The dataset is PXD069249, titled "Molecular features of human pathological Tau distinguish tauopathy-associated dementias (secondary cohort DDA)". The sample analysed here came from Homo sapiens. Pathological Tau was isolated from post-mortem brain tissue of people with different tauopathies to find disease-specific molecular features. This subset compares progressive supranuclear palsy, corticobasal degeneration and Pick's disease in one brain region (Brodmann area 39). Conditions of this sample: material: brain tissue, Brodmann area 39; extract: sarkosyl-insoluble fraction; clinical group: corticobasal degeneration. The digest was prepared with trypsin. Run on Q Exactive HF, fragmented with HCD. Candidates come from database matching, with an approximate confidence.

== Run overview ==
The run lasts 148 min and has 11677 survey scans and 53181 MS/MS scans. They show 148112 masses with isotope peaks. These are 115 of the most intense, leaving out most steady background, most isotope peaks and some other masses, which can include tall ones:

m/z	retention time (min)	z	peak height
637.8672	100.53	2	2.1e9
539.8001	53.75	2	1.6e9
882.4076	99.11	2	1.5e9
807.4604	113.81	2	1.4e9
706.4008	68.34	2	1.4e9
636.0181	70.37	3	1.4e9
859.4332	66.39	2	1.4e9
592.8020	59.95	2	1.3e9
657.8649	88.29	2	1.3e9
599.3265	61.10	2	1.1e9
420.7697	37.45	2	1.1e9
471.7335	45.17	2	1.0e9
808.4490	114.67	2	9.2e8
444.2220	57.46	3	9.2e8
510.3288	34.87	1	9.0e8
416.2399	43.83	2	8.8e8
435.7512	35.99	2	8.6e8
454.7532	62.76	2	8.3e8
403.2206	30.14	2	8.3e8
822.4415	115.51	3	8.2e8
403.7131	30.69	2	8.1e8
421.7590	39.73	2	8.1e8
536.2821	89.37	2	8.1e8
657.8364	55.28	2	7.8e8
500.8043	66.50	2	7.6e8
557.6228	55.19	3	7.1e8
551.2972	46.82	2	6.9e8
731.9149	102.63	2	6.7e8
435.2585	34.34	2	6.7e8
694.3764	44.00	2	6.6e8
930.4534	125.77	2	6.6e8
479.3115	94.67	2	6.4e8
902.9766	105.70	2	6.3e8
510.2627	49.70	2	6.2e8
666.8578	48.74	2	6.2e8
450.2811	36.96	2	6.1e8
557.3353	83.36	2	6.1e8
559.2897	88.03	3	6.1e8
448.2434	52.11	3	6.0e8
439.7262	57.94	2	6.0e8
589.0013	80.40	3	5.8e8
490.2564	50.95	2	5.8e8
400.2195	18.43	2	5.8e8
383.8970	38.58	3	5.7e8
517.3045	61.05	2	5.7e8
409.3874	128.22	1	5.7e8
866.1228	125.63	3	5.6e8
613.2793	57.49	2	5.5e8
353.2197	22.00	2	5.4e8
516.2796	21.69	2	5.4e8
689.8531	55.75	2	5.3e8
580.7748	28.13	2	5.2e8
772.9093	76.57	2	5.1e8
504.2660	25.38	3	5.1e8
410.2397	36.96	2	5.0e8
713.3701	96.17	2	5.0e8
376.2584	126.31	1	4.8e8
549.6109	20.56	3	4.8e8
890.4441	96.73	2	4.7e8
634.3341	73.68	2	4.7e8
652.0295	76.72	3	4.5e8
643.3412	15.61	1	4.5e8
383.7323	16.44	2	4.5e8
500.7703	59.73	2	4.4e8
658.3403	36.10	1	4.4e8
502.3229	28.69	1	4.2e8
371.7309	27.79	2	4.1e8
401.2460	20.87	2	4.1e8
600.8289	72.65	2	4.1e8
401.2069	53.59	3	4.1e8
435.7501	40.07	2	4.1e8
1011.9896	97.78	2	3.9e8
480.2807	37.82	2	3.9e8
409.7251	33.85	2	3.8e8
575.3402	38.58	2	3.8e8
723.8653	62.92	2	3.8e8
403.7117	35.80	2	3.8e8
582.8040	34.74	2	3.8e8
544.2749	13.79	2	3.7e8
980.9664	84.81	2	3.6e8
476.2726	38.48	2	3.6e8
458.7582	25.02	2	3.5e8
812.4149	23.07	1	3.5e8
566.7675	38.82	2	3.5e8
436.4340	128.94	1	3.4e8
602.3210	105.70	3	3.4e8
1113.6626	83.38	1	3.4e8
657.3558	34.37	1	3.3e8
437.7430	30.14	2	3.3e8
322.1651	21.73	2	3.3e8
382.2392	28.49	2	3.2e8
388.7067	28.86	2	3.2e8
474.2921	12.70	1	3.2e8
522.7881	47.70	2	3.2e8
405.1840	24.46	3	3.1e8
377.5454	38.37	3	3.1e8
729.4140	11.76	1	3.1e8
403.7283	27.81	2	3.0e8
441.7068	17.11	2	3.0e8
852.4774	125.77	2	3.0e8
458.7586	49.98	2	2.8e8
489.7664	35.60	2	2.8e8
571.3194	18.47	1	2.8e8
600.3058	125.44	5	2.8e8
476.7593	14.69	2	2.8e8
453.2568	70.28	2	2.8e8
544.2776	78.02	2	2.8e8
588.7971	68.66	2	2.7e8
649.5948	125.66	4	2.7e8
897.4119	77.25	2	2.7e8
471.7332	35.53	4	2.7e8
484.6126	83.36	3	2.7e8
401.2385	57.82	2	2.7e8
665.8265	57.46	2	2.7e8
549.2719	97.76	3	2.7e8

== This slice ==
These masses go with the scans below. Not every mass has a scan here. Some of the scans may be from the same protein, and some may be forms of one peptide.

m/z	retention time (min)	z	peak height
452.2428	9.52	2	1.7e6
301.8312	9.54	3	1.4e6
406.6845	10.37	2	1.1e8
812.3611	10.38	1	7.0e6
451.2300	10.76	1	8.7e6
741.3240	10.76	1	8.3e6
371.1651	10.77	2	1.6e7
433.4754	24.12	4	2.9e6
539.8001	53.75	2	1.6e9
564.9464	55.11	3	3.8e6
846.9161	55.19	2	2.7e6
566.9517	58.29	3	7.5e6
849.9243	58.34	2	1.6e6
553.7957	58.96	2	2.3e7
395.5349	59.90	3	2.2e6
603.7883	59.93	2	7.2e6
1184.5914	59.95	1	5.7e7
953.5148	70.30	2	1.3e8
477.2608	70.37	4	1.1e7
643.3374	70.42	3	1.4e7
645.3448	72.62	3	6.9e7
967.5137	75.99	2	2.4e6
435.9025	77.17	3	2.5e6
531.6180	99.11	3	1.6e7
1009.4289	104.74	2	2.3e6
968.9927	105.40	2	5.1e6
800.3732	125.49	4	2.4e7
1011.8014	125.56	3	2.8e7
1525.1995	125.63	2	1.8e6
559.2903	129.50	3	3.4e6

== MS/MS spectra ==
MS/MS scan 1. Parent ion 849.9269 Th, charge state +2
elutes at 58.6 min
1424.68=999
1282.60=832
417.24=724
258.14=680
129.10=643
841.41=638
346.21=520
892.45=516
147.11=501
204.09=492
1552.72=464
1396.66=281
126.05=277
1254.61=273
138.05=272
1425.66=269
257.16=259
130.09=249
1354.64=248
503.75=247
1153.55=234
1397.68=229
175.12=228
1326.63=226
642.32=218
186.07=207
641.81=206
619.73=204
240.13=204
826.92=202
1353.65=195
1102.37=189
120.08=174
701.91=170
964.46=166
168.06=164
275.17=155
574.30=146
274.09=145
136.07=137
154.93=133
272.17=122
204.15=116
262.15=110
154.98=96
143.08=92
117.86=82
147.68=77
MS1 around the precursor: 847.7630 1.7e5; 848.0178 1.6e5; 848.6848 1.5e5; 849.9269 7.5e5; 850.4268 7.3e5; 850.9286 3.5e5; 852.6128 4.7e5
Best hit: AATS(fo)RYTLNFEAAQK
P(correct): 50%
Also possible: AAT(fo)SRYTLNFEAAQK (prob. 20%); AATSRYT(fo)LNFEAAQK (prob. 20%)
Too few site-determining ions to place the modification firmly.
From: Versican core protein (VCAN, P13611)
Assigned peaks (top candidate):
147.11 → y1
275.17 → y2
346.21 → y3
417.24 → y4
143.08 → b2
892.45 → b8
503.75 → b9(2+)
1153.55 → b10
1282.60 → b11
641.81 → b11(2+)
1353.65 → b12
1424.68 → b13
1552.72 → b14
129.10 → y1-H2O
130.09 → y1-NH3
257.16 → y2-H2O
258.14 → y2-NH3
841.41 → prec-NH3(2+)
120.08 → imm. F
136.07 → imm. Y

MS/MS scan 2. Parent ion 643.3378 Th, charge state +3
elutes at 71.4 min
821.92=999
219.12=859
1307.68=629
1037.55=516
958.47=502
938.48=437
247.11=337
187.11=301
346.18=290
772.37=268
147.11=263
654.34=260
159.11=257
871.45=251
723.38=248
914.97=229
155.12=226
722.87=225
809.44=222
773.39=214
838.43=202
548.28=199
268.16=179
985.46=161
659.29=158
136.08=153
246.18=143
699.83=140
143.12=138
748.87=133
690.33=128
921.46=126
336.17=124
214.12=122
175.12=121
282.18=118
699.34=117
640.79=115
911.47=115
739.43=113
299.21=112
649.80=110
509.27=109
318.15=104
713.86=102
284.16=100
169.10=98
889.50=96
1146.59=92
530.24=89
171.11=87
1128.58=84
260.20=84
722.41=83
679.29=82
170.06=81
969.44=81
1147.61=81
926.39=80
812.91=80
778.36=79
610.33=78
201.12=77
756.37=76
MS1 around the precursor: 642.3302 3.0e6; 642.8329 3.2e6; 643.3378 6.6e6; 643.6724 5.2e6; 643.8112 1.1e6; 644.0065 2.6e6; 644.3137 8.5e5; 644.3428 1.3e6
Best hit: VSVPTHPEAVGDASLTVVK + a sodium ion in place of a proton (+21.982 Da) (site open)
P(correct): 90%
From: Versican core protein (VCAN, P13611)
Assigned peaks:
147.11 → y1
246.18 → y2
911.47 → y9
1307.68 → y13
654.34 → y13(2+)
722.87 → y14(2+)
773.39 → y15(2+)
821.92 → y16(2+)
548.28 → y16(3+)
871.45 → y17(2+)
914.97 → y18(2+)
187.11 → b2
509.27 → b10(2+)
713.86 → y14-H2O(2+)
812.91 → y16-H2O(2+)
169.10 → b2-H2O
268.16 → b3-H2O
159.11 → a2
284.16 → SVP internal
318.15 → PTH-H2O internal
336.17 → PTH internal

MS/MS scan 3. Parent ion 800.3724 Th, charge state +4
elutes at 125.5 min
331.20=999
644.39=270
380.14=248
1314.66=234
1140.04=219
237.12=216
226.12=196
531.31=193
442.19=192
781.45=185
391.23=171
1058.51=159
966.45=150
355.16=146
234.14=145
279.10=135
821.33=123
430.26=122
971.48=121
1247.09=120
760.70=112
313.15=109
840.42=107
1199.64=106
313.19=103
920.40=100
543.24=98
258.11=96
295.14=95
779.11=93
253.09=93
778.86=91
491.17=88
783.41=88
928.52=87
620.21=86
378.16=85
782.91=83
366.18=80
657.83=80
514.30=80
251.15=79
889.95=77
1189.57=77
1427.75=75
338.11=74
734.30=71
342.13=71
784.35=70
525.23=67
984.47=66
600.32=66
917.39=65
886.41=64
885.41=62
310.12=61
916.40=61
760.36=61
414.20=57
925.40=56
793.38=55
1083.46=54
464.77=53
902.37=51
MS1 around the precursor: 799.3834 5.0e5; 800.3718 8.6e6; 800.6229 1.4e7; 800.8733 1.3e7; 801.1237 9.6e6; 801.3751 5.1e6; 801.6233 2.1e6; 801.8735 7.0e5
Best hit: SPQETYDVYC(pam)YVDHLDGDVFHLTVPSK
P(correct): 99%
From: Versican core protein (VCAN, P13611)
Assigned peaks:
234.14 → y2
331.20 → y3
430.26 → y4
531.31 → y5
644.39 → y6
781.45 → y7
391.23 → y7(2+)
928.52 → y8
464.77 → y8(2+)
514.30 → y9(2+)
1199.64 → y11
600.32 → y11(2+)
1314.66 → y12
657.83 → y12(2+)
1427.75 → y13
782.91 → y14(2+)
840.42 → y15(2+)
889.95 → y16(2+)
971.48 → y17(2+)
1058.51 → y18(2+)
1140.04 → y19(2+)
760.36 → y19(3+)
1189.57 → y20(2+)
793.38 → y20(3+)
1247.09 → y21(2+)
313.15 → b3
442.19 → b4
543.24 → b5
821.33 → b7
920.40 → b8
1083.46 → b9
313.19 → y3-H2O
295.14 → b3-H2O
525.23 → b5-H2O
414.20 → a4
226.12 → PQ internal
251.15 → HL internal
253.09 → DH internal
258.11 → QE internal
279.10 → YD internal
310.12 → YC(pam)-CO internal
338.11 → YC(pam) internal
355.16 → PQE internal
366.18 → DHL internal
378.16 → YDV internal
380.14 → TYD internal
734.30 → PQETYD internal
760.70 → y19(3+) iso1
783.41 → y14(2+) iso1

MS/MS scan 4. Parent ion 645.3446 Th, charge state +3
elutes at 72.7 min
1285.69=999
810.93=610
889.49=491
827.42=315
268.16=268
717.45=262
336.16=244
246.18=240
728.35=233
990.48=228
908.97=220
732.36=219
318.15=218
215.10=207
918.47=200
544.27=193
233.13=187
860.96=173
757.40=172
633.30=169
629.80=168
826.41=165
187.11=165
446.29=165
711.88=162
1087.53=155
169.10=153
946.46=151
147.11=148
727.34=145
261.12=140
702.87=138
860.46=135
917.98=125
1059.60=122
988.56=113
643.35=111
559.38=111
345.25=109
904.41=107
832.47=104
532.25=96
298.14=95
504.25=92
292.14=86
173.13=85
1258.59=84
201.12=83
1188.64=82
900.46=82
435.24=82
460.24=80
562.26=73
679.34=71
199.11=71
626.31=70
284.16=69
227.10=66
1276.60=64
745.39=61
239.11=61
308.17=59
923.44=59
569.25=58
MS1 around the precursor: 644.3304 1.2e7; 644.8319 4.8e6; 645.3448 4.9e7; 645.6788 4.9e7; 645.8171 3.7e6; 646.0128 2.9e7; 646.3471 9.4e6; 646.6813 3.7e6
Relative to scan 2, this peptide measures about 6.02 Da heavier. Shared peaks include that scan's y1 and y2. Shifted by that mass, divided by the ion's charge: that scan's y18(2+) to 917.98.
Best hit: VS(fo)VPTHPEAVGDASLTVVK
P(correct): 80%
From: Versican core protein (VCAN, P13611), if the peptide is right
Assigned peaks:
147.11 → y1
246.18 → y2
345.25 → y3
173.13 → y3(2+)
446.29 → y4
559.38 → y5
717.45 → y7
832.47 → y8
889.49 → y9
988.56 → y10
1059.60 → y11
1188.64 → y12
1285.69 → y13
643.35 → y13(2+)
711.88 → y14(2+)
810.93 → y16(2+)
860.46 → y17(2+)
917.98 → y18(2+)
215.10 → b2
946.46 → b9
702.87 → y14-H2O(2+)
908.97 → y18-H2O(2+)
187.11 → a2
199.11 → PT internal
201.12 → SL internal
227.10 → PE internal
239.11 → TH internal
298.14 → PEA internal
318.15 → PTH-H2O internal
336.16 → PTH internal
435.24 → VPTH internal
562.26 → PTHPE internal
569.25 → PEAVGD internal
633.30 → PTHPEA internal
860.96 → y17(2+) iso1
918.47 → y18(2+) iso1

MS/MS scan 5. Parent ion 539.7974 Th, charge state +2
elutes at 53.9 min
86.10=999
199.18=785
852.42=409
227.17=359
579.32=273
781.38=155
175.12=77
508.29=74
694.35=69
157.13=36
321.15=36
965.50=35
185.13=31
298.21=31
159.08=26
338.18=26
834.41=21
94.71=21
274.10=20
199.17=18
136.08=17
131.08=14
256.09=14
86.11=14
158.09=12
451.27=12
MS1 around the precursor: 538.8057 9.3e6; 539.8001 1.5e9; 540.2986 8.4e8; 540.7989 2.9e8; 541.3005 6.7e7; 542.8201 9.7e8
Best hit: LLASDAGLYR
P(correct): 99%
From: Versican core protein (VCAN, P13611)
Assigned peaks:
175.12 → y1
338.18 → y2
451.27 → y3
508.29 → y4
579.32 → y5
694.35 → y6
781.38 → y7
852.42 → y8
965.50 → y9
227.17 → b2
298.21 → b3
158.09 → y1-NH3
321.15 → y2-NH3
834.41 → y8-H2O
199.18 → a2
131.08 → AS-CO internal
157.13 → LA-CO internal
159.08 → AS internal
185.13 → LA internal
256.09 → ASD-H2O internal
274.10 → ASD internal
86.10 → imm. L/I
136.08 → imm. Y

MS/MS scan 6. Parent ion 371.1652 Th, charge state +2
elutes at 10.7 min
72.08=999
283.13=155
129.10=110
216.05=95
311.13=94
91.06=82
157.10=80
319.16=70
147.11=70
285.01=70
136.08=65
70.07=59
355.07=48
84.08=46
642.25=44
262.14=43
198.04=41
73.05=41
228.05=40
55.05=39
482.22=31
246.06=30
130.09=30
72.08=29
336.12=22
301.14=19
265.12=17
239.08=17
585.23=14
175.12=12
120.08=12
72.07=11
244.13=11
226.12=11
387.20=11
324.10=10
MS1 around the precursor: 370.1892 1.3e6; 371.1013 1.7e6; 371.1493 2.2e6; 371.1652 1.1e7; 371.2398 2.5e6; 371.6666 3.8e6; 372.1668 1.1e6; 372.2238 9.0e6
Best hit: VGCYGDK
P(correct): 99%
From: Versican core protein (VCAN, P13611)
Assigned peaks:
147.11 → y1
262.14 → y2
319.16 → y3
482.22 → y4
585.23 → y5
642.25 → y6
157.10 → b2
130.09 → y1-NH3
244.13 → y2-H2O
129.10 → a2
324.10 → GCY internal
336.12 → YGD internal
72.08 → imm. V
84.08 → imm. K-NH3
136.08 → imm. Y

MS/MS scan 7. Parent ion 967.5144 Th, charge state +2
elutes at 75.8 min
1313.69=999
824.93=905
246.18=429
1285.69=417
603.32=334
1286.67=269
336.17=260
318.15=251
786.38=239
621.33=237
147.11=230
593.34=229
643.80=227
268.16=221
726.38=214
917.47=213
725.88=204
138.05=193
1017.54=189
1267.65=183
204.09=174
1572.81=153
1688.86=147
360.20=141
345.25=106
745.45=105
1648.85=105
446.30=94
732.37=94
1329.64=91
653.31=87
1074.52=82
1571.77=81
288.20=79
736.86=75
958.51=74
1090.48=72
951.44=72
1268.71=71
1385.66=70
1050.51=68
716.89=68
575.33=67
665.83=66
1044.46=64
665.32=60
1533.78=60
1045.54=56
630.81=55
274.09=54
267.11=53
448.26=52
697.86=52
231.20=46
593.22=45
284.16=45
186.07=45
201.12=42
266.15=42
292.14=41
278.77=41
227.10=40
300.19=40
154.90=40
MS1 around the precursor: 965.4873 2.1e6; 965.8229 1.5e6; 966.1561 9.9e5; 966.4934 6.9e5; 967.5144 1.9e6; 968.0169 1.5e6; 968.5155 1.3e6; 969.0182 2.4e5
Relative to scan 2, the neutral mass is about 6.02 Da heavier. Shared peaks include that scan's y1 and y2. Shifted by that mass, divided by the ion's charge: that scan's y13 to 1313.69, y14(2+) to 725.88, y16(2+) to 824.93.
Best hit: VSVPTHPEAVGDAS(fo)LTVVK
P(correct): 75%
Also possible: VSVPTHPEAVGDASLT(fo)VVK (prob. 5%)
Too few site-determining ions to place the modification firmly.
From: Versican core protein (VCAN, P13611), if the peptide is right
Assigned peaks (top candidate):
147.11 → y1
246.18 → y2
345.25 → y3
446.30 → y4
745.45 → y7
1313.69 → y13
725.88 → y14(2+)
1648.85 → y16
824.93 → y16(2+)
621.33 → b6
1017.54 → b10
630.81 → b13(2+)
1688.86 → b17
1533.78 → y15-H2O
268.16 → b3-H2O
603.32 → b6-H2O
1571.77 → b16-H2O
786.38 → b16-H2O(2+)
593.34 → a6
958.51 → prec-H2O(2+)
201.12 → TV internal
227.10 → PE internal
266.15 → SVP-H2O internal
284.16 → SVP internal
318.15 → PTH-H2O internal
336.17 → PTH internal
726.38 → y14(2+) iso1

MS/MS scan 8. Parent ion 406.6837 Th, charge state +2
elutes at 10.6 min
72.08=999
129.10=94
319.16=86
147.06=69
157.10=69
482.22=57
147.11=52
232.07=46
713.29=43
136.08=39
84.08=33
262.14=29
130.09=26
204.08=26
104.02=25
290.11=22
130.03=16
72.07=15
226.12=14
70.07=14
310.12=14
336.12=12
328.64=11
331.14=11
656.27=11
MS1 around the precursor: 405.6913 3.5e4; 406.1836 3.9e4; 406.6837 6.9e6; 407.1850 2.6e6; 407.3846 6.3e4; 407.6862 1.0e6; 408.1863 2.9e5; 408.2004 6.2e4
Against scan 6, this peptide measures about 71.04 Da heavier. The peaks in common include scan 6's b2, y1, y2, y3 and y4. Shifted by that mass: scan 6's y5 to 656.27, y6 to 713.29.
Best hit: VGC(pam)YGDK
P(correct): 99%
From: Versican core protein (VCAN, P13611)
Assigned peaks:
147.11 → y1
262.14 → y2
319.16 → y3
482.22 → y4
656.27 → y5
328.64 → y5(2+)
713.29 → y6
157.10 → b2
331.14 → b3
130.09 → y1-NH3
129.10 → a2
204.08 → GC(pam)-CO internal
232.07 → GC(pam) internal
336.12 → YGD internal
72.08 → imm. V
84.08 → imm. K-NH3
136.08 → imm. Y

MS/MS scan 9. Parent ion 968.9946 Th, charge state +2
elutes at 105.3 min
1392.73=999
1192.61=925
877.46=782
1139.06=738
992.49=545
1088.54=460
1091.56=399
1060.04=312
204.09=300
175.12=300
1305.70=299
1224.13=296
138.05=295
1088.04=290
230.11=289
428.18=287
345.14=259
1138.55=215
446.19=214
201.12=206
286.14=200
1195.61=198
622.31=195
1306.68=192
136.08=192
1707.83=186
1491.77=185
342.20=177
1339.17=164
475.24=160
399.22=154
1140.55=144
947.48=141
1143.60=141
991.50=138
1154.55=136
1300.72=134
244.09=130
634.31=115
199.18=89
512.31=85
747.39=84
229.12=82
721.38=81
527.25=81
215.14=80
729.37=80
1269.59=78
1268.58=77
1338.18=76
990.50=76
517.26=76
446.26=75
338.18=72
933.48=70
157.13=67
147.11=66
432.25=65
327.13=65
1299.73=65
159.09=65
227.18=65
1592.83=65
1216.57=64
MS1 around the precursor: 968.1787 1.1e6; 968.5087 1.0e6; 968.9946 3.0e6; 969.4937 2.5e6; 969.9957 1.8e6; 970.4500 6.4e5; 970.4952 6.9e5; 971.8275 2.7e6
Best hit: TQDTVSLTVDGVVFHYR
P(correct): 99%
From: Versican core protein (VCAN, P13611)
Assigned peaks:
175.12 → y1
338.18 → y2
475.24 → y3
622.31 → y4
721.38 → y5
877.46 → y7
992.49 → y8
1091.56 → y9
1192.61 → y10
1305.70 → y11
1392.73 → y12
1592.83 → y14
230.11 → b2
345.14 → b3
446.19 → b4
327.13 → b3-H2O
428.18 → b4-H2O
527.25 → b5-H2O
201.12 → TV internal
215.14 → LT internal
244.09 → QD internal
136.08 → imm. Y

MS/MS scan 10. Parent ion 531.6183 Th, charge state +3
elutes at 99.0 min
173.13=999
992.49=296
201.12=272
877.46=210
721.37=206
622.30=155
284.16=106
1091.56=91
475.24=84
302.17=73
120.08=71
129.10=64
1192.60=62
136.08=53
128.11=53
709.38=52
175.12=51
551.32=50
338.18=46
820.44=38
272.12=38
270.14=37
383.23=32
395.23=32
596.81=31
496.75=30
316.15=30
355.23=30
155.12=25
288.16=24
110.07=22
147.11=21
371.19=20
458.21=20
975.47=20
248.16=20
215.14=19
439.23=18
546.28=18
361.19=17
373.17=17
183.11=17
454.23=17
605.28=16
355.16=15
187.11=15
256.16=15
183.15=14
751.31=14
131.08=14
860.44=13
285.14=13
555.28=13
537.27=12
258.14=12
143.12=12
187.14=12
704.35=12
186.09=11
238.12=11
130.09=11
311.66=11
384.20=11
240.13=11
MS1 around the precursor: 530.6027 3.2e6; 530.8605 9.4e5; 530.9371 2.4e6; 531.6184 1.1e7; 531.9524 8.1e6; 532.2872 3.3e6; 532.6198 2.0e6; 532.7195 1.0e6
Relative to scan 9, this peptide measures about 344.14 Da lighter. Recurring here: that scan's y2, y3, y4, y5, y7, y8, y9 and y10.
Best hit: TVSLTVDGVVFHYR
P(correct): 99%
From: Versican core protein (VCAN, P13611)
Assigned peaks:
175.12 → y1
338.18 → y2
475.24 → y3
238.12 → y3(2+)
622.30 → y4
311.66 → y4(2+)
721.37 → y5
361.19 → y5(2+)
820.44 → y6
877.46 → y7
439.23 → y7(2+)
992.49 → y8
496.75 → y8(2+)
1091.56 → y9
546.28 → y9(2+)
1192.60 → y10
596.81 → y10(2+)
201.12 → b2
288.16 → b3
458.21 → y3-NH3
605.28 → y4-NH3
704.35 → y5-NH3
860.44 → y7-NH3
975.47 → y8-NH3
183.11 → b2-H2O
270.14 → b3-H2O
383.23 → b4-H2O
173.13 → a2
187.11 → VS internal
187.14 → LT-CO internal
215.14 → LT internal
256.16 → GVV internal
272.12 → VDG internal
284.16 → SLT-H2O internal
302.17 → SLT internal
316.15 → TVD internal
371.19 → VDGV internal
373.17 → TVDG internal
110.07 → imm. H
120.08 → imm. F
136.08 → imm. Y

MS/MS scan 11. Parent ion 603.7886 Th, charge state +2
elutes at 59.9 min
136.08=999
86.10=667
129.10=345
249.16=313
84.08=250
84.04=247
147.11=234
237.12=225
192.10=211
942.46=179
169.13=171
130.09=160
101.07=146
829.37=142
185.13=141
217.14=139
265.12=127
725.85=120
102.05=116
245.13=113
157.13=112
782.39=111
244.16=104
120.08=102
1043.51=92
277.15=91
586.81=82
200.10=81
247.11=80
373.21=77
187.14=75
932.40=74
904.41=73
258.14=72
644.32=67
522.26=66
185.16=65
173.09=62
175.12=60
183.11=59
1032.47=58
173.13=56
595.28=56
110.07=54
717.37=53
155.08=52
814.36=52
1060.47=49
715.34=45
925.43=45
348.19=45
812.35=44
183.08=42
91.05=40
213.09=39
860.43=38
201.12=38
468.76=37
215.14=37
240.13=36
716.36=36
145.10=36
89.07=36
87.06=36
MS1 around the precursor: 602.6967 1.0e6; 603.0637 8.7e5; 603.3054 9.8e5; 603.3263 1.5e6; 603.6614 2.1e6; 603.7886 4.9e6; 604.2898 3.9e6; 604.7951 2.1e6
Best hit: YTLNFEAAQK and a sodium ion in place of a proton (+21.982 Da), position not fixed by the fragments
P(correct): 90%
From: Versican core protein (VCAN, P13611)
Assigned peaks:
147.11 → y1
715.34 → y6
829.37 → y7
942.46 → y8
1043.51 → y9
522.26 → y9(2+)
265.12 → b2
932.40 → b8
1060.47 → b9
129.10 → y1-H2O
130.09 → y1-NH3
258.14 → y2-NH3
812.35 → y7-NH3
925.43 → y8-NH3
247.11 → b2-H2O
237.12 → a2
904.41 → a8
1032.47 → a9
595.28 → prec-NH3(2+)
187.14 → TL-CO internal
200.10 → AQ internal
215.14 → TL internal
84.04 → imm. Q-NH3
84.08 → imm. K-NH3
86.10 → imm. L/I
87.06 → imm. N
101.07 → imm. Q
120.08 → imm. F
136.08 → imm. Y

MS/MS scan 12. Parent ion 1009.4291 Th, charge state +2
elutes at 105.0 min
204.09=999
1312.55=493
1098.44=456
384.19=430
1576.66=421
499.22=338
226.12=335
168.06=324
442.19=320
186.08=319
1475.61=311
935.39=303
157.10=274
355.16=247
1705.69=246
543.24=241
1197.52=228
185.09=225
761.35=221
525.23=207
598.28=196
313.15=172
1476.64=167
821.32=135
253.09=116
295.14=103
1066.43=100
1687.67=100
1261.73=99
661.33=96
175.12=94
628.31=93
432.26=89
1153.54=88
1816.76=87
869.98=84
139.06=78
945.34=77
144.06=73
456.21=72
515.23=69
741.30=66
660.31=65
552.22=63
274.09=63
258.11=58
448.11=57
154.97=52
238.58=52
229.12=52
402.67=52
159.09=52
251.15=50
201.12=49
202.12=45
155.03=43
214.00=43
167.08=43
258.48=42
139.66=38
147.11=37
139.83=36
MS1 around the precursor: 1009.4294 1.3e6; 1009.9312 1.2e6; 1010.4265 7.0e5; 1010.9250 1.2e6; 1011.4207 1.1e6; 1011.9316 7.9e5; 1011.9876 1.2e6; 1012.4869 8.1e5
Compared with scan 3, this peptide measures about 1180.62 Da lighter. Recurring here: scan 3's b3, b4, b5 and b7.
Best hit: SPQETYDVYC(pam)YVDHLD
P(correct): 99%
From: Versican core protein (VCAN, P13611)
Assigned peaks:
384.19 → y3
499.22 → y4
598.28 → y5
761.35 → y6
935.39 → y7
1098.44 → y8
1197.52 → y9
1312.55 → y10
1475.61 → y11
1576.66 → y12
1705.69 → y13
185.09 → b2
313.15 → b3
442.19 → b4
543.24 → b5
821.32 → b7
229.12 → y2-H2O
1687.67 → y13-H2O
1816.76 → y14-NH3
167.08 → b2-H2O
295.14 → b3-H2O
525.23 → b5-H2O
1066.43 → b9-NH3
157.10 → a2
226.12 → PQ internal
251.15 → HL internal
253.09 → DH internal
258.11 → QE internal
355.16 → PQE internal
456.21 → PQET internal
515.23 → YVDH internal

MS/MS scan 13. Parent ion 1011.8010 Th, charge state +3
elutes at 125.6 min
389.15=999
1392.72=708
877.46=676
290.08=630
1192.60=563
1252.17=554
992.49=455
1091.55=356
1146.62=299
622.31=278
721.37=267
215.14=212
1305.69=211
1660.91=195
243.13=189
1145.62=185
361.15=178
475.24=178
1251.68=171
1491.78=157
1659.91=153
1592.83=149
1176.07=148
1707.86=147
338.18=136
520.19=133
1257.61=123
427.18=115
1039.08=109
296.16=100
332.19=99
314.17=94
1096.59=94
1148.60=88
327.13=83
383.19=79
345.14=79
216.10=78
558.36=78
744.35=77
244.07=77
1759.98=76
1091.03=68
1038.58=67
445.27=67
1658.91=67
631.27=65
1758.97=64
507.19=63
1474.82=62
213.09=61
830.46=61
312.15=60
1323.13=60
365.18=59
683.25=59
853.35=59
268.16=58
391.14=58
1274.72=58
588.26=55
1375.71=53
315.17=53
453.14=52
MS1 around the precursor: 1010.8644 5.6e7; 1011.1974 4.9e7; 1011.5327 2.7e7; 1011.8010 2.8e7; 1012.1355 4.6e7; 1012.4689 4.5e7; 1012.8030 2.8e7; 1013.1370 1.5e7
Compared with scan 9, this peptide measures about 1096.41 Da heavier. Shared peaks include scan 9's y5, y7, y8, y9, y10, y11, y12 and y14.
Best hit: C(pam)DVMYGIEDTQDTVSLTVDGVVFHYR
P(correct): 99%
From: Versican core protein (VCAN, P13611)
Assigned peaks:
338.18 → y2
475.24 → y3
622.31 → y4
721.37 → y5
877.46 → y7
992.49 → y8
1091.55 → y9
1192.60 → y10
1305.69 → y11
1392.72 → y12
1491.78 → y13
1592.83 → y14
1707.86 → y15
1091.03 → y19(2+)
1176.07 → y21(2+)
1257.61 → y22(2+)
1323.13 → y23(2+)
290.08 → b2
389.15 → b3
520.19 → b4
683.25 → b5
853.35 → b7
361.15 → a3
215.14 → LT internal
327.13 → DTQ-H2O internal
345.14 → DTQ internal
Probable co-eluting peptide: ELASQPDVDGFLVGGASLKPEFVDIINAK (3+), giving b2 243.13, b3 314.17, y3 332.19, y4 445.27, y5 558.36, y10 1145.62, y16 1658.91

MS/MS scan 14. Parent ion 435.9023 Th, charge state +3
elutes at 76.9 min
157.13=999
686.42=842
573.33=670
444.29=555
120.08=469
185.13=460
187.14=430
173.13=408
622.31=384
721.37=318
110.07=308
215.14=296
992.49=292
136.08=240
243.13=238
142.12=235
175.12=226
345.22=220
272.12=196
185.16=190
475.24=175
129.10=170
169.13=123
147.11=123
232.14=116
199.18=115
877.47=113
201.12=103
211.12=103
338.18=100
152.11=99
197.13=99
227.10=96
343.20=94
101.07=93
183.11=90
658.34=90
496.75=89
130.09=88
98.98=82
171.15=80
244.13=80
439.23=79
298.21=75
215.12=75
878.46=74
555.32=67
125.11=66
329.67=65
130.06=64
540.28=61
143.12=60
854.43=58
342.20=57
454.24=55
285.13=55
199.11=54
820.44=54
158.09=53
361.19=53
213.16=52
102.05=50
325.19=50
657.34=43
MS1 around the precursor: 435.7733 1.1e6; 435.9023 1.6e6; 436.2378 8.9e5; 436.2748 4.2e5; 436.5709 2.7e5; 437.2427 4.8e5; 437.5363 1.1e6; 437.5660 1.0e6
Compared with scan 10, this peptide measures about 287.15 Da lighter. Shared peaks include that scan's y4, y5, y5(2+), y6, y7, y7(2+), y8 and y8(2+).
Best hit: LTVDGVVFHYR
P(correct): 99%
From: Versican core protein (VCAN, P13611)
Assigned peaks:
175.12 → y1
338.18 → y2
475.24 → y3
622.31 → y4
721.37 → y5
361.19 → y5(2+)
820.44 → y6
877.47 → y7
439.23 → y7(2+)
992.49 → y8
496.75 → y8(2+)
215.14 → b2
158.09 → y1-NH3
197.13 → b2-H2O
187.14 → a2
272.12 → VDG internal
110.07 → imm. H
120.08 → imm. F
136.08 → imm. Y

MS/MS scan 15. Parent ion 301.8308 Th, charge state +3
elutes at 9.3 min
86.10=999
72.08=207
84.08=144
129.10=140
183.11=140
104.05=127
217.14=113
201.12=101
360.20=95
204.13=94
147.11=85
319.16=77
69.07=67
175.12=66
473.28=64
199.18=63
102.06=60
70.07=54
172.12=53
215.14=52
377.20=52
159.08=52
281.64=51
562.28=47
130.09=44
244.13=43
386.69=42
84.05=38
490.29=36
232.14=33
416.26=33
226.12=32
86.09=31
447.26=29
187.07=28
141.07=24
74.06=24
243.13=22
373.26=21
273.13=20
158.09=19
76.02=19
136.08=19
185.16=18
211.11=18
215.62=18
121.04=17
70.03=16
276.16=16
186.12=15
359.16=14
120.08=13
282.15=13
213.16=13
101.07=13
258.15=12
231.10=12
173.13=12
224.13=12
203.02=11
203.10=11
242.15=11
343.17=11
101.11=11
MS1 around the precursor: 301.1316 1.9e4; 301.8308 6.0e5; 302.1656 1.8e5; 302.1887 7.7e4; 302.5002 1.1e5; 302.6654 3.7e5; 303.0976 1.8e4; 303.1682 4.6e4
Best hit: IEVDKN(deam)GK
P(correct): 99%
From: Versican core protein (VCAN, P13611)
Assigned peaks:
147.11 → y1
74.06 → y1(2+)
204.13 → y2
319.16 → y3
447.26 → y4
224.13 → y4(2+)
562.28 → y5
281.64 → y5(2+)
243.13 → b2
129.10 → y1-H2O
130.09 → y1-NH3
186.12 → y2-H2O
215.62 → y4-NH3(2+)
273.13 → y5-NH3(2+)
386.69 → y7-H2O(2+)
215.14 → a2
244.13 → DK internal
359.16 → DKN(deam) internal
72.08 → imm. V
84.05 → imm. E-H2O
84.08 → imm. K-NH3
86.10 → imm. L/I
101.11 → imm. K
102.06 → imm. E

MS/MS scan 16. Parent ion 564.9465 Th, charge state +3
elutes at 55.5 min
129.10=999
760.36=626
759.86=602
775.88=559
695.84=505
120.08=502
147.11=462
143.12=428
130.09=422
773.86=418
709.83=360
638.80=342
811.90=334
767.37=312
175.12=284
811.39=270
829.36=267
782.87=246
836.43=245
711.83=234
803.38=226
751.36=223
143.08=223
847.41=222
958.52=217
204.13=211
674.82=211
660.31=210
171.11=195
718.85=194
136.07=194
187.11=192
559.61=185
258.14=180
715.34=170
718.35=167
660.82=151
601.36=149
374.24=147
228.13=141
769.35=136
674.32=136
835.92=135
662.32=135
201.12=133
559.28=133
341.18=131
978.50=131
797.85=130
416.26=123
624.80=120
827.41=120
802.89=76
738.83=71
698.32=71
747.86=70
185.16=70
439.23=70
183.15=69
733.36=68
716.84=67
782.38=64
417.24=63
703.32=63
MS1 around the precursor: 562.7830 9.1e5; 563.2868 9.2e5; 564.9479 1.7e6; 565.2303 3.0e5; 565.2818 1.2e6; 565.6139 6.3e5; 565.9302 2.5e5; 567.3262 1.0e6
Relative to scan 11, the neutral mass is about 486.26 Da heavier. Recurring here: that scan's y1 and y6. Shifted by that mass: scan 11's b2 to 751.36 (b7 here).
Best hit: AATSRYTLNFEAAQK and a sodium ion in place of a proton (+21.982 Da), position not fixed by the fragments
P(correct): 90%
From: Versican core protein (VCAN, P13611)
Assigned peaks:
147.11 → y1
417.24 → y4
715.34 → y6
775.88 → y13(2+)
811.39 → y14(2+)
143.08 → b2
751.36 → b7
978.50 → b9
638.80 → b11(2+)
674.32 → b12(2+)
709.83 → b13(2+)
773.86 → b14(2+)
129.10 → y1-H2O
130.09 → y1-NH3
258.14 → y2-NH3
716.84 → y12-NH3(2+)
767.37 → y13-NH3(2+)
802.89 → y14-NH3(2+)
733.36 → b7-H2O
559.28 → prec-NH3(3+)
120.08 → imm. F
136.07 → imm. Y
559.61 → prec-NH3(3+) iso1
674.82 → b12(2+) iso1
811.90 → y14(2+) iso1

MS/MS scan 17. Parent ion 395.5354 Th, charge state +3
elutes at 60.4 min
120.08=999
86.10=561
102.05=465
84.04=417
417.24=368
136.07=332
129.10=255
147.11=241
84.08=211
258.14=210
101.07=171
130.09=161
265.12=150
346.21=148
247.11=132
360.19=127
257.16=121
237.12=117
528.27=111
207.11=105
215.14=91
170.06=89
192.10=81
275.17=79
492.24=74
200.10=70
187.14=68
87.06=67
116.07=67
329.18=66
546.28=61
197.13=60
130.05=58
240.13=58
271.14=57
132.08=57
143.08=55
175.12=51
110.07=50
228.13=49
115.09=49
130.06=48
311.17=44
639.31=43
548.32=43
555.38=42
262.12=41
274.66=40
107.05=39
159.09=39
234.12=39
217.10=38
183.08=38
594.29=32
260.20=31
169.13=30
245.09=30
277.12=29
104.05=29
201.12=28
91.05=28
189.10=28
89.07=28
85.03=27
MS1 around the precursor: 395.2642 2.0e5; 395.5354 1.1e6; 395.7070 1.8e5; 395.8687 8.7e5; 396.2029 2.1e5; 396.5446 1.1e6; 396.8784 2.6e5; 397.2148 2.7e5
Best hit: YTLNFEAAQK
P(correct): 99%
From: Versican core protein (VCAN, P13611)
Assigned peaks:
147.11 → y1
275.17 → y2
346.21 → y3
417.24 → y4
546.28 → y5
265.12 → b2
492.24 → b4
639.31 → b5
129.10 → y1-H2O
130.09 → y1-NH3
257.16 → y2-H2O
258.14 → y2-NH3
329.18 → y3-NH3
528.27 → y5-H2O
247.11 → b2-H2O
360.19 → b3-H2O
237.12 → a2
115.09 → AA-CO internal
143.08 → AA internal
187.14 → TL-CO internal
197.13 → TL-H2O internal
200.10 → AQ internal
215.14 → TL internal
228.13 → LN internal
234.12 → NF-CO internal
262.12 → NF internal
271.14 → AAQ internal
277.12 → FE internal
84.04 → imm. E-H2O
84.08 → imm. K-NH3
86.10 → imm. L/I
87.06 → imm. N
101.07 → imm. Q
102.05 → imm. E
120.08 → imm. F
136.07 → imm. Y

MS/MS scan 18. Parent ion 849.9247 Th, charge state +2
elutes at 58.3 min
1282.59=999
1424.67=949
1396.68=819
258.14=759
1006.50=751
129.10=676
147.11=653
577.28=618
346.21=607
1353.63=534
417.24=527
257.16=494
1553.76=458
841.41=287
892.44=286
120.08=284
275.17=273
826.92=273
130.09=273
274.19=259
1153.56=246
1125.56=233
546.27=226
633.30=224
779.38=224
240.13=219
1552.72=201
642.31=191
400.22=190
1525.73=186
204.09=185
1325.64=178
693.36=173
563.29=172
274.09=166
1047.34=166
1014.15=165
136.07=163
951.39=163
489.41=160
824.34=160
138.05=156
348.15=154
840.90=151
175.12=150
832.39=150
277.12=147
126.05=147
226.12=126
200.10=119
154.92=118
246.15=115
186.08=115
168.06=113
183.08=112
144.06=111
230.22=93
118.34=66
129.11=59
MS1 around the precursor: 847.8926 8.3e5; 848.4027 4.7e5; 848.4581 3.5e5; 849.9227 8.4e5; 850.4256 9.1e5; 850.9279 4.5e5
Best hit: AATS(fo)RYTLNFEAAQK
P(correct): 45%
Also possible: AATSRYT(fo)LNFEAAQK (prob. 25%); (fo)-AATSRYTLNFEAAQK (prob. 10%); AAT(fo)SRYTLNFEAAQK (prob. 5%)
Too few site-determining ions to place the modification firmly.
From: Versican core protein (VCAN, P13611)
Assigned peaks (top candidate):
147.11 → y1
275.17 → y2
346.21 → y3
417.24 → y4
546.27 → y5
693.36 → y6
779.38 → b7
892.44 → b8
1006.50 → b9
1153.56 → b10
577.28 → b10(2+)
1282.59 → b11
1353.63 → b12
1424.67 → b13
1552.72 → b14
129.10 → y1-H2O
130.09 → y1-NH3
257.16 → y2-H2O
258.14 → y2-NH3
400.22 → y4-NH3
226.12 → b3-H2O
633.30 → b11-NH3(2+)
1125.56 → a10
1325.64 → a12
1396.68 → a13
840.90 → prec-H2O(2+)
841.41 → prec-NH3(2+)
200.10 → AQ internal
277.12 → FE internal
348.15 → FEA internal
120.08 → imm. F
136.07 → imm. Y

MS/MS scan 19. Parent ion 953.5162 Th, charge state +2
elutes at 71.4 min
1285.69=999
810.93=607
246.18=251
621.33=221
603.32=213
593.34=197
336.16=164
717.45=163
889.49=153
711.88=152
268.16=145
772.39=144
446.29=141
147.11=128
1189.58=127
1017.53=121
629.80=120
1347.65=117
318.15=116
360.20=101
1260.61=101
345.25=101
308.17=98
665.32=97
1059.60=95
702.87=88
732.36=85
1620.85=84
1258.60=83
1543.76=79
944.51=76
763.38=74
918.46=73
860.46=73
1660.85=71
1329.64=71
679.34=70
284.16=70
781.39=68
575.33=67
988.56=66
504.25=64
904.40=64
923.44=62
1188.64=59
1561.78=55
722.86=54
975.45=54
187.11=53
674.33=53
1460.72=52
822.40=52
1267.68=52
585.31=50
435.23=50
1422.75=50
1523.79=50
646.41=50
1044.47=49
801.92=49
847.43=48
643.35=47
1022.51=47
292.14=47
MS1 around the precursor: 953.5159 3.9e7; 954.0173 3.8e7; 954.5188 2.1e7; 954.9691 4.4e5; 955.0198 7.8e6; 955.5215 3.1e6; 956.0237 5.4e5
Compared with scan 2, this peptide measures about 21.97 Da lighter. Recurring here: scan 2's b2, y1 and y2. Shifted by that mass, divided by the ion's charge: scan 2's y9 to 889.49, y13 to 1285.69, y13(2+) to 643.35, y14(2+) to 711.88, y16(2+) to 810.93.
Best hit: VSVPTHPEAVGDASLTVVK
P(correct): 99%
From: Versican core protein (VCAN, P13611)
Assigned peaks:
147.11 → y1
246.18 → y2
345.25 → y3
446.29 → y4
646.41 → y6
717.45 → y7
889.49 → y9
988.56 → y10
1059.60 → y11
1188.64 → y12
1285.69 → y13
643.35 → y13(2+)
1422.75 → y14
711.88 → y14(2+)
1523.79 → y15
1620.85 → y16
810.93 → y16(2+)
860.46 → y17(2+)
187.11 → b2
621.33 → b6
847.43 → b8
918.46 → b9
1017.53 → b10
1189.58 → b12
1260.61 → b13
1347.65 → b14
674.33 → b14(2+)
1460.72 → b15
1561.78 → b16
781.39 → b16(2+)
1660.85 → b17
1267.68 → y13-H2O
702.87 → y14-H2O(2+)
801.92 → y16-H2O(2+)
268.16 → b3-H2O
603.32 → b6-H2O
1329.64 → b14-H2O
665.32 → b14-H2O(2+)
1543.76 → b16-H2O
772.39 → b16-H2O(2+)
593.34 → a6
944.51 → prec-H2O(2+)
284.16 → SVP internal
318.15 → PTH-H2O internal
336.16 → PTH internal
435.23 → VPTH internal

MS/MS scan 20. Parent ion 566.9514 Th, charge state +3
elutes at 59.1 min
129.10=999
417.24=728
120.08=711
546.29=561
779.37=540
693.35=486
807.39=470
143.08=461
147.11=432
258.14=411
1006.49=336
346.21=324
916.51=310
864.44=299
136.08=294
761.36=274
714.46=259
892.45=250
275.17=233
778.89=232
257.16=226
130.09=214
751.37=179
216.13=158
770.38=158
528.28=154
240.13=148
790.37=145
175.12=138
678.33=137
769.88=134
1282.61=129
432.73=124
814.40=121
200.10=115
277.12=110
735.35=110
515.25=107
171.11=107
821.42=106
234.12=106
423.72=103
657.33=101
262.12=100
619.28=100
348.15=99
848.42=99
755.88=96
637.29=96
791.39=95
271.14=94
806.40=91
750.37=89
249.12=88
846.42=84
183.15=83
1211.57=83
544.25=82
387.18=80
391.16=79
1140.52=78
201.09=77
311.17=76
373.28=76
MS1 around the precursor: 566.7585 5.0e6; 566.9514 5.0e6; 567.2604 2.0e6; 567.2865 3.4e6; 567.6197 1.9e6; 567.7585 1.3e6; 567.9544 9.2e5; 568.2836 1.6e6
Relative to scan 16, the neutral mass is about 6.01 Da heavier. The peaks in common include that scan's b2, y1 and y4. Moved by the same mass, divided by the ion's charge: that scan's y13(2+) to 778.89, y14(2+) to 814.40.
Best hit: AATS(fo)RYTLNFEAAQK
P(correct): 65%
Also possible: AAT(fo)SRYTLNFEAAQK (prob. 25%)
Too few site-determining ions to place the modification firmly.
From: Versican core protein (VCAN, P13611)
Assigned peaks (top candidate):
147.11 → y1
275.17 → y2
346.21 → y3
417.24 → y4
546.29 → y5
693.35 → y6
807.39 → y7
778.89 → y13(2+)
814.40 → y14(2+)
143.08 → b2
515.25 → b5
779.37 → b7
892.45 → b8
1006.49 → b9
1282.61 → b11
129.10 → y1-H2O
130.09 → y1-NH3
257.16 → y2-H2O
258.14 → y2-NH3
528.28 → y5-H2O
790.37 → y7-NH3
769.88 → y13-H2O(2+)
770.38 → y13-NH3(2+)
761.36 → b7-H2O
216.13 → a3
751.37 → a7
200.10 → AQ internal
201.09 → EA internal
234.12 → NF-CO internal
249.12 → FE-CO internal
262.12 → NF internal
271.14 → AAQ internal
277.12 → FE internal
348.15 → FEA internal
391.16 → NFE internal
120.08 → imm. F
136.08 → imm. Y

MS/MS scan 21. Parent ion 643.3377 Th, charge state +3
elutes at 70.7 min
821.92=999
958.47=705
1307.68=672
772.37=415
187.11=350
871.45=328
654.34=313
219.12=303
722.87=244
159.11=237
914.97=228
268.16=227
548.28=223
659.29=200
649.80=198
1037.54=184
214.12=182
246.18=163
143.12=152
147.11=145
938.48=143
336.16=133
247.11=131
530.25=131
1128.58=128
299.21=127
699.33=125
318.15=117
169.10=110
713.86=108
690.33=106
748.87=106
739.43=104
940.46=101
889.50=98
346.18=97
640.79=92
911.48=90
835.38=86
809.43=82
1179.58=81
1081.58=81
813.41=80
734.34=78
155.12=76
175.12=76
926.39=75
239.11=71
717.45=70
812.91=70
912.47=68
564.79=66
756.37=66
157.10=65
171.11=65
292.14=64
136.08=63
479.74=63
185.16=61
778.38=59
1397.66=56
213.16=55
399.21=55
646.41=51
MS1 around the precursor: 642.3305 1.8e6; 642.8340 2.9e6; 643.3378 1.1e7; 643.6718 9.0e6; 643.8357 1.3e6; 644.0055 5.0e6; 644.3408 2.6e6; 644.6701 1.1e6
Same precursor as scan 2. A modification may sit on another residue here, which would move the fragments between the two sites. Recurring here: that scan's y2, y13, y13(2+), y14(2+), y16(2+), y16(3+), y17(2+) and y18(2+).
Best hit: VSVPTHPEAVGDASLTVVK plus a sodium ion in place of a proton (+21.982 Da), site not determined
P(correct): 90%
From: Versican core protein (VCAN, P13611)
Assigned peaks:
147.11 → y1
246.18 → y2
646.41 → y6
717.45 → y7
889.50 → y9
1307.68 → y13
654.34 → y13(2+)
722.87 → y14(2+)
821.92 → y16(2+)
548.28 → y16(3+)
871.45 → y17(2+)
914.97 → y18(2+)
187.11 → b2
713.86 → y14-H2O(2+)
812.91 → y16-H2O(2+)
813.41 → y16-NH3(2+)
169.10 → b2-H2O
268.16 → b3-H2O
159.11 → a2
143.12 → AV-CO internal
157.10 → VG internal
171.11 → AV internal
239.11 → TH internal
318.15 → PTH-H2O internal
336.16 → PTH internal

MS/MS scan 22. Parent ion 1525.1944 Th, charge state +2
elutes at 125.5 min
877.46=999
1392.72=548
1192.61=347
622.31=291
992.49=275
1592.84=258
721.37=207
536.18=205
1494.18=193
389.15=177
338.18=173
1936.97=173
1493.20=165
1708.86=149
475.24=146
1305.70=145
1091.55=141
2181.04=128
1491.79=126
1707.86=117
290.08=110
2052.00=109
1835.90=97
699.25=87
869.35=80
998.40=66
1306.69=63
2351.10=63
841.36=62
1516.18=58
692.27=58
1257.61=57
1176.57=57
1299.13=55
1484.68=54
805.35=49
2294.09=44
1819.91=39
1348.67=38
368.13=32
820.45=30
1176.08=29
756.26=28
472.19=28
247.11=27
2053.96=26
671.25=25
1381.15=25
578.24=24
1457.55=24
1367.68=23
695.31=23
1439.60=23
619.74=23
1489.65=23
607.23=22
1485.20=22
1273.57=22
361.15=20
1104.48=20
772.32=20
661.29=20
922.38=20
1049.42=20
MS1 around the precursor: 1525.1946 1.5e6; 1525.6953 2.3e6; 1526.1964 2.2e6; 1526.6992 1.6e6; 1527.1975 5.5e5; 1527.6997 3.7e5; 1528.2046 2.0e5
Relative to scan 13, the neutral mass is about 15.99 Da heavier. Recurring here: that scan's y10, y11, y12, y13, y14, y15, y21(2+) and y22(2+). Moved by the same mass: that scan's b4 to 536.18, b5 to 699.25, b7 to 869.35.
Best hit: C(pam)DVM(ox)YGIEDTQDTVSLTVDGVVFHYR
P(correct): 99%
From: Versican core protein (VCAN, P13611)
Assigned peaks:
338.18 → y2
475.24 → y3
622.31 → y4
721.37 → y5
820.45 → y6
877.46 → y7
992.49 → y8
1091.55 → y9
1192.61 → y10
1305.70 → y11
1392.72 → y12
1491.79 → y13
1592.84 → y14
1707.86 → y15
1835.90 → y16
1936.97 → y17
2052.00 → y18
2181.04 → y19
2294.09 → y20
2351.10 → y21
1176.08 → y21(2+)
1257.61 → y22(2+)
290.08 → b2
389.15 → b3
536.18 → b4
699.25 → b5
756.26 → b6
869.35 → b7
998.40 → b8
1457.55 → b12
472.19 → b4-CH4SO
692.27 → b6-CH4SO
805.35 → b7-CH4SO
1049.42 → b9-CH4SO
361.15 → a3
671.25 → a5
841.36 → a7
1493.20 → prec-CH4SO(2+)
1516.18 → prec-H2O(2+)
247.11 → VM(ox) internal
368.13 → M(ox)YG internal
1708.86 → y15 iso1

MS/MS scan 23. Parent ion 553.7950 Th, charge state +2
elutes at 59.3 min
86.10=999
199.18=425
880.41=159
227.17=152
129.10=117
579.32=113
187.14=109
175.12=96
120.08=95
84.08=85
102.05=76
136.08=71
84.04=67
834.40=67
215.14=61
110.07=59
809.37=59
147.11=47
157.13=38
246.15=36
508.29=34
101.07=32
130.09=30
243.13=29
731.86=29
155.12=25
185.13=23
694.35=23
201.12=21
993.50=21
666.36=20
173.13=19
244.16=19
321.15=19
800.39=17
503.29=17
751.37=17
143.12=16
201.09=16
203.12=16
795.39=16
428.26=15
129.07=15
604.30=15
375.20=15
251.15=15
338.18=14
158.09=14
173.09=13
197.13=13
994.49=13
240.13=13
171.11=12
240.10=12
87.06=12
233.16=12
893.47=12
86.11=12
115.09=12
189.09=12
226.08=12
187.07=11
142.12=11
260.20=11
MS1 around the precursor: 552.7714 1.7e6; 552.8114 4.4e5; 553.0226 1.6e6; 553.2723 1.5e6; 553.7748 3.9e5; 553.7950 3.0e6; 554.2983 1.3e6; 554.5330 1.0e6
Against scan 5, this peptide measures about 28.00 Da heavier. Shared peaks include scan 5's b2, y1, y2, y4, y5 and y6. Shifted by that mass: that scan's y7 to 809.37, y8 to 880.41, y9 to 993.50.
Best hit: LLAS(fo)DAGLYR
P(correct): 90%
From: Versican core protein (VCAN, P13611)
Assigned peaks:
175.12 → y1
338.18 → y2
508.29 → y4
579.32 → y5
694.35 → y6
809.37 → y7
880.41 → y8
993.50 → y9
227.17 → b2
158.09 → y1-NH3
321.15 → y2-NH3
199.18 → a2
101.07 → AG-CO internal
129.07 → AG internal
143.12 → GL-CO internal
157.13 → LA-CO internal
171.11 → GL internal
185.13 → LA internal
187.07 → AS(fo) internal
86.10 → imm. L/I
136.08 → imm. Y

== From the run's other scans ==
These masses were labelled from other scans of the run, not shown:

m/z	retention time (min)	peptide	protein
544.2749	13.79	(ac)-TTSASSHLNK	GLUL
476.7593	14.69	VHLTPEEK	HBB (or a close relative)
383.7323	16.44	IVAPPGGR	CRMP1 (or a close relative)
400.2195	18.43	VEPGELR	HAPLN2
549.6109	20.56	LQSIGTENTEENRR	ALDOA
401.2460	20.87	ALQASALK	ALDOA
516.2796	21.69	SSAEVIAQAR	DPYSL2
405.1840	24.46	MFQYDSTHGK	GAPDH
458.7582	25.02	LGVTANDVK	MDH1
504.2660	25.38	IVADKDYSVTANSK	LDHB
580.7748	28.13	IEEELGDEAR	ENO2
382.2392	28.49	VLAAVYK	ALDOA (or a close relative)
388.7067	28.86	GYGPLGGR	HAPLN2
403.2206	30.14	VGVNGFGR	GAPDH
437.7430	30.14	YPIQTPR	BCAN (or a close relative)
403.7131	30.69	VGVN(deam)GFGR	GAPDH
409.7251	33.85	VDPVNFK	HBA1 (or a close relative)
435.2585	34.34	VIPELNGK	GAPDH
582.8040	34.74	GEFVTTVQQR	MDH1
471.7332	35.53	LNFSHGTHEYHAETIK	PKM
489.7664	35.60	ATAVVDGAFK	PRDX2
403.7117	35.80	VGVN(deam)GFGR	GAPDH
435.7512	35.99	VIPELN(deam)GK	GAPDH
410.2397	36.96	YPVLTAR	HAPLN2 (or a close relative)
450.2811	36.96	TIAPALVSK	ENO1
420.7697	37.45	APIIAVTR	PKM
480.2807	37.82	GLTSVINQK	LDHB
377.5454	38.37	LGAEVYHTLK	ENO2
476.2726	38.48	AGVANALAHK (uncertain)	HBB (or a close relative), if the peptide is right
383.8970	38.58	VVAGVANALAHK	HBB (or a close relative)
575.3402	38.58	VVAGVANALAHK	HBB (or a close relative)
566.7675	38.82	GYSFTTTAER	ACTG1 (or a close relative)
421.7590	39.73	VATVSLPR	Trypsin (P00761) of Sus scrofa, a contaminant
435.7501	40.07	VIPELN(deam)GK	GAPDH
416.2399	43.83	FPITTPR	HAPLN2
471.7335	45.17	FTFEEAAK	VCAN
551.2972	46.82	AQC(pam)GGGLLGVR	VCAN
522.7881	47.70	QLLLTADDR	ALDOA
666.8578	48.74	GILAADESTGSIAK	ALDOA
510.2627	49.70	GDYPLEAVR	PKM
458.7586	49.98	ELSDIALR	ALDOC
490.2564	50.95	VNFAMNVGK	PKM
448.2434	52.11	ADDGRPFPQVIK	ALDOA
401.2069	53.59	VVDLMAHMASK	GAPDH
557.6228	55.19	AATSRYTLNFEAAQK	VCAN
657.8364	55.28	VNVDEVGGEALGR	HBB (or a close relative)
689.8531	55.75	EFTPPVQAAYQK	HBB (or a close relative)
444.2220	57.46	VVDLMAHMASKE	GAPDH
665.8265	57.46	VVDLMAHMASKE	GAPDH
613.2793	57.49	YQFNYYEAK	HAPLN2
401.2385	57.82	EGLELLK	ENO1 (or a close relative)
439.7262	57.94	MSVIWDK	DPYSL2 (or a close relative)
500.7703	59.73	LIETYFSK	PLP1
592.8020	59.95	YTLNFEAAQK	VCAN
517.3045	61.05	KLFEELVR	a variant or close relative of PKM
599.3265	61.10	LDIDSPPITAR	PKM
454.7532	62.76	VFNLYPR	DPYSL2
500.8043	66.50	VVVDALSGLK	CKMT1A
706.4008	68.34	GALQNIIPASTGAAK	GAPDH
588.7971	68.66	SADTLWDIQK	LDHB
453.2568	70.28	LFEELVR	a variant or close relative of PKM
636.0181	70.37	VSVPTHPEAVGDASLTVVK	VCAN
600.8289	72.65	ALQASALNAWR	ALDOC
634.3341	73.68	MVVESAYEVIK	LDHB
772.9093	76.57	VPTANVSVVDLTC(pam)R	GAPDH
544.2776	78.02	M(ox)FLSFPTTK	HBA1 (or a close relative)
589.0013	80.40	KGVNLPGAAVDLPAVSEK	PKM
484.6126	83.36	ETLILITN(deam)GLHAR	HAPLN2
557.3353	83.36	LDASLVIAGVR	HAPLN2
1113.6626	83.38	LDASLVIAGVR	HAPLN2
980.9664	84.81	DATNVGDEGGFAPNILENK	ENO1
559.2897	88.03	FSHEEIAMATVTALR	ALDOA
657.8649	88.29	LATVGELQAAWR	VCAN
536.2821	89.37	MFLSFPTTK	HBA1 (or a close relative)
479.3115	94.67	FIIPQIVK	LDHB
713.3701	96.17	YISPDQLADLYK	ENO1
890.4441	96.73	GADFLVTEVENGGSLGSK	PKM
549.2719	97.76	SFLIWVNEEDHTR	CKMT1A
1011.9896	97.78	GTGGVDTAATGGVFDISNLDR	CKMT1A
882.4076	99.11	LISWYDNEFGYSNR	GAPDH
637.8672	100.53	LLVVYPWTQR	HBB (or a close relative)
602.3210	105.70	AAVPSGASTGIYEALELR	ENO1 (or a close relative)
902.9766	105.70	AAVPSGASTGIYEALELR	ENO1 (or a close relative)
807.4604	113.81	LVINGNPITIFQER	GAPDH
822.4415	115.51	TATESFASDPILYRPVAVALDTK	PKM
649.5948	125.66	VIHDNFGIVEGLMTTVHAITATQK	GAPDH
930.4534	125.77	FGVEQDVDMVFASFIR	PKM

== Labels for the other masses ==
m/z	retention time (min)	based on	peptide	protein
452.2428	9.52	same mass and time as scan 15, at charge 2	IEVDKN(deam)GK	VCAN
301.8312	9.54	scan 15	IEVDKN(deam)GK	VCAN
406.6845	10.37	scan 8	VGC(pam)YGDK	VCAN
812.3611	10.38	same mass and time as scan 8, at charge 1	VGC(pam)YGDK	VCAN
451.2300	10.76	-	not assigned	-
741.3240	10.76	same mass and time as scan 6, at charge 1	VGCYGDK	VCAN
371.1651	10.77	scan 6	VGCYGDK	VCAN
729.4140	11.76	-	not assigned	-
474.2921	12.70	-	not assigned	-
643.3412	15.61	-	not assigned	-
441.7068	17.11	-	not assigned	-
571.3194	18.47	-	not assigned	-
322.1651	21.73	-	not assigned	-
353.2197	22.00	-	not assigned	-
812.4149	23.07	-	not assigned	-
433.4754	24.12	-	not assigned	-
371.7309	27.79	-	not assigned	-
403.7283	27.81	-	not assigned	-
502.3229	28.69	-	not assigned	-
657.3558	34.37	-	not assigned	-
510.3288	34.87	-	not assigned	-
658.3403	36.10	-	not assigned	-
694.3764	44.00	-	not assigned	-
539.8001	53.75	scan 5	LLASDAGLYR	VCAN
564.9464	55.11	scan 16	AATSRYTLNFEAAQK and a sodium ion in place of a proton (+21.982 Da), position not fixed by the fragments	VCAN
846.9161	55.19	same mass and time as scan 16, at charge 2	AATSRYTLNFEAAQK and a sodium ion in place of a proton (+21.982 Da), position not fixed by the fragments	VCAN
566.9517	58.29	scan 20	AATS(fo)RYTLNFEAAQK (site uncertain)	VCAN
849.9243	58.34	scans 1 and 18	AATS(fo)RYTLNFEAAQK (site uncertain)	VCAN
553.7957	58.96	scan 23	LLAS(fo)DAGLYR	VCAN
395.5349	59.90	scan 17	YTLNFEAAQK	VCAN
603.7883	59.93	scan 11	YTLNFEAAQK and a sodium ion in place of a proton (+21.982 Da), position not fixed by the fragments	VCAN
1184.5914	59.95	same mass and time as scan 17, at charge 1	YTLNFEAAQK	VCAN
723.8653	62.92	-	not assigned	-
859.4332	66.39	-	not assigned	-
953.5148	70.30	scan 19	VSVPTHPEAVGDASLTVVK	VCAN
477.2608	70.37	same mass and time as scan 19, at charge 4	VSVPTHPEAVGDASLTVVK	VCAN
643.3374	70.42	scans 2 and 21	VSVPTHPEAVGDASLTVVK with a sodium ion in place of a proton (+21.982 Da) (unlocalised)	VCAN
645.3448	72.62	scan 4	VS(fo)VPTHPEAVGDASLTVVK (uncertain)	VCAN, if the peptide is right
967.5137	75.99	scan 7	VSVPTHPEAVGDAS(fo)LTVVK (uncertain)	VCAN, if the peptide is right
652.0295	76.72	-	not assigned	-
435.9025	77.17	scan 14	LTVDGVVFHYR	VCAN
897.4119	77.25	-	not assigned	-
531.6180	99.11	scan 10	TVSLTVDGVVFHYR	VCAN
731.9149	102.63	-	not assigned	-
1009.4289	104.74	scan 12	SPQETYDVYC(pam)YVDHLD	VCAN
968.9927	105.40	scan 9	TQDTVSLTVDGVVFHYR	VCAN
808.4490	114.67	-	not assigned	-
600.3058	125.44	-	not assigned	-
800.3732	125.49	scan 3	SPQETYDVYC(pam)YVDHLDGDVFHLTVPSK	VCAN
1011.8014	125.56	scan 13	C(pam)DVMYGIEDTQDTVSLTVDGVVFHYR	VCAN
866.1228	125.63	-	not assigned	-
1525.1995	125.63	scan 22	C(pam)DVM(ox)YGIEDTQDTVSLTVDGVVFHYR	VCAN
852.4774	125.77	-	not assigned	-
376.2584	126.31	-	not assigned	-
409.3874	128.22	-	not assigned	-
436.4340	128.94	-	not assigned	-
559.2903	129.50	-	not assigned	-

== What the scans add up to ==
- Scans 1, 2, 3, 5, 6, 8, 9, 10, 11, 12, 13, 14, 15, 16, 17, 18, 19, 20, 21, 22 and 23: 12 peptides of Versican core protein (VCAN, P13611). These scans cover residues 69-76, 101-170, 215-221 and 234-260 of its 3396 residues. Scans 4 and 7 may belong here too.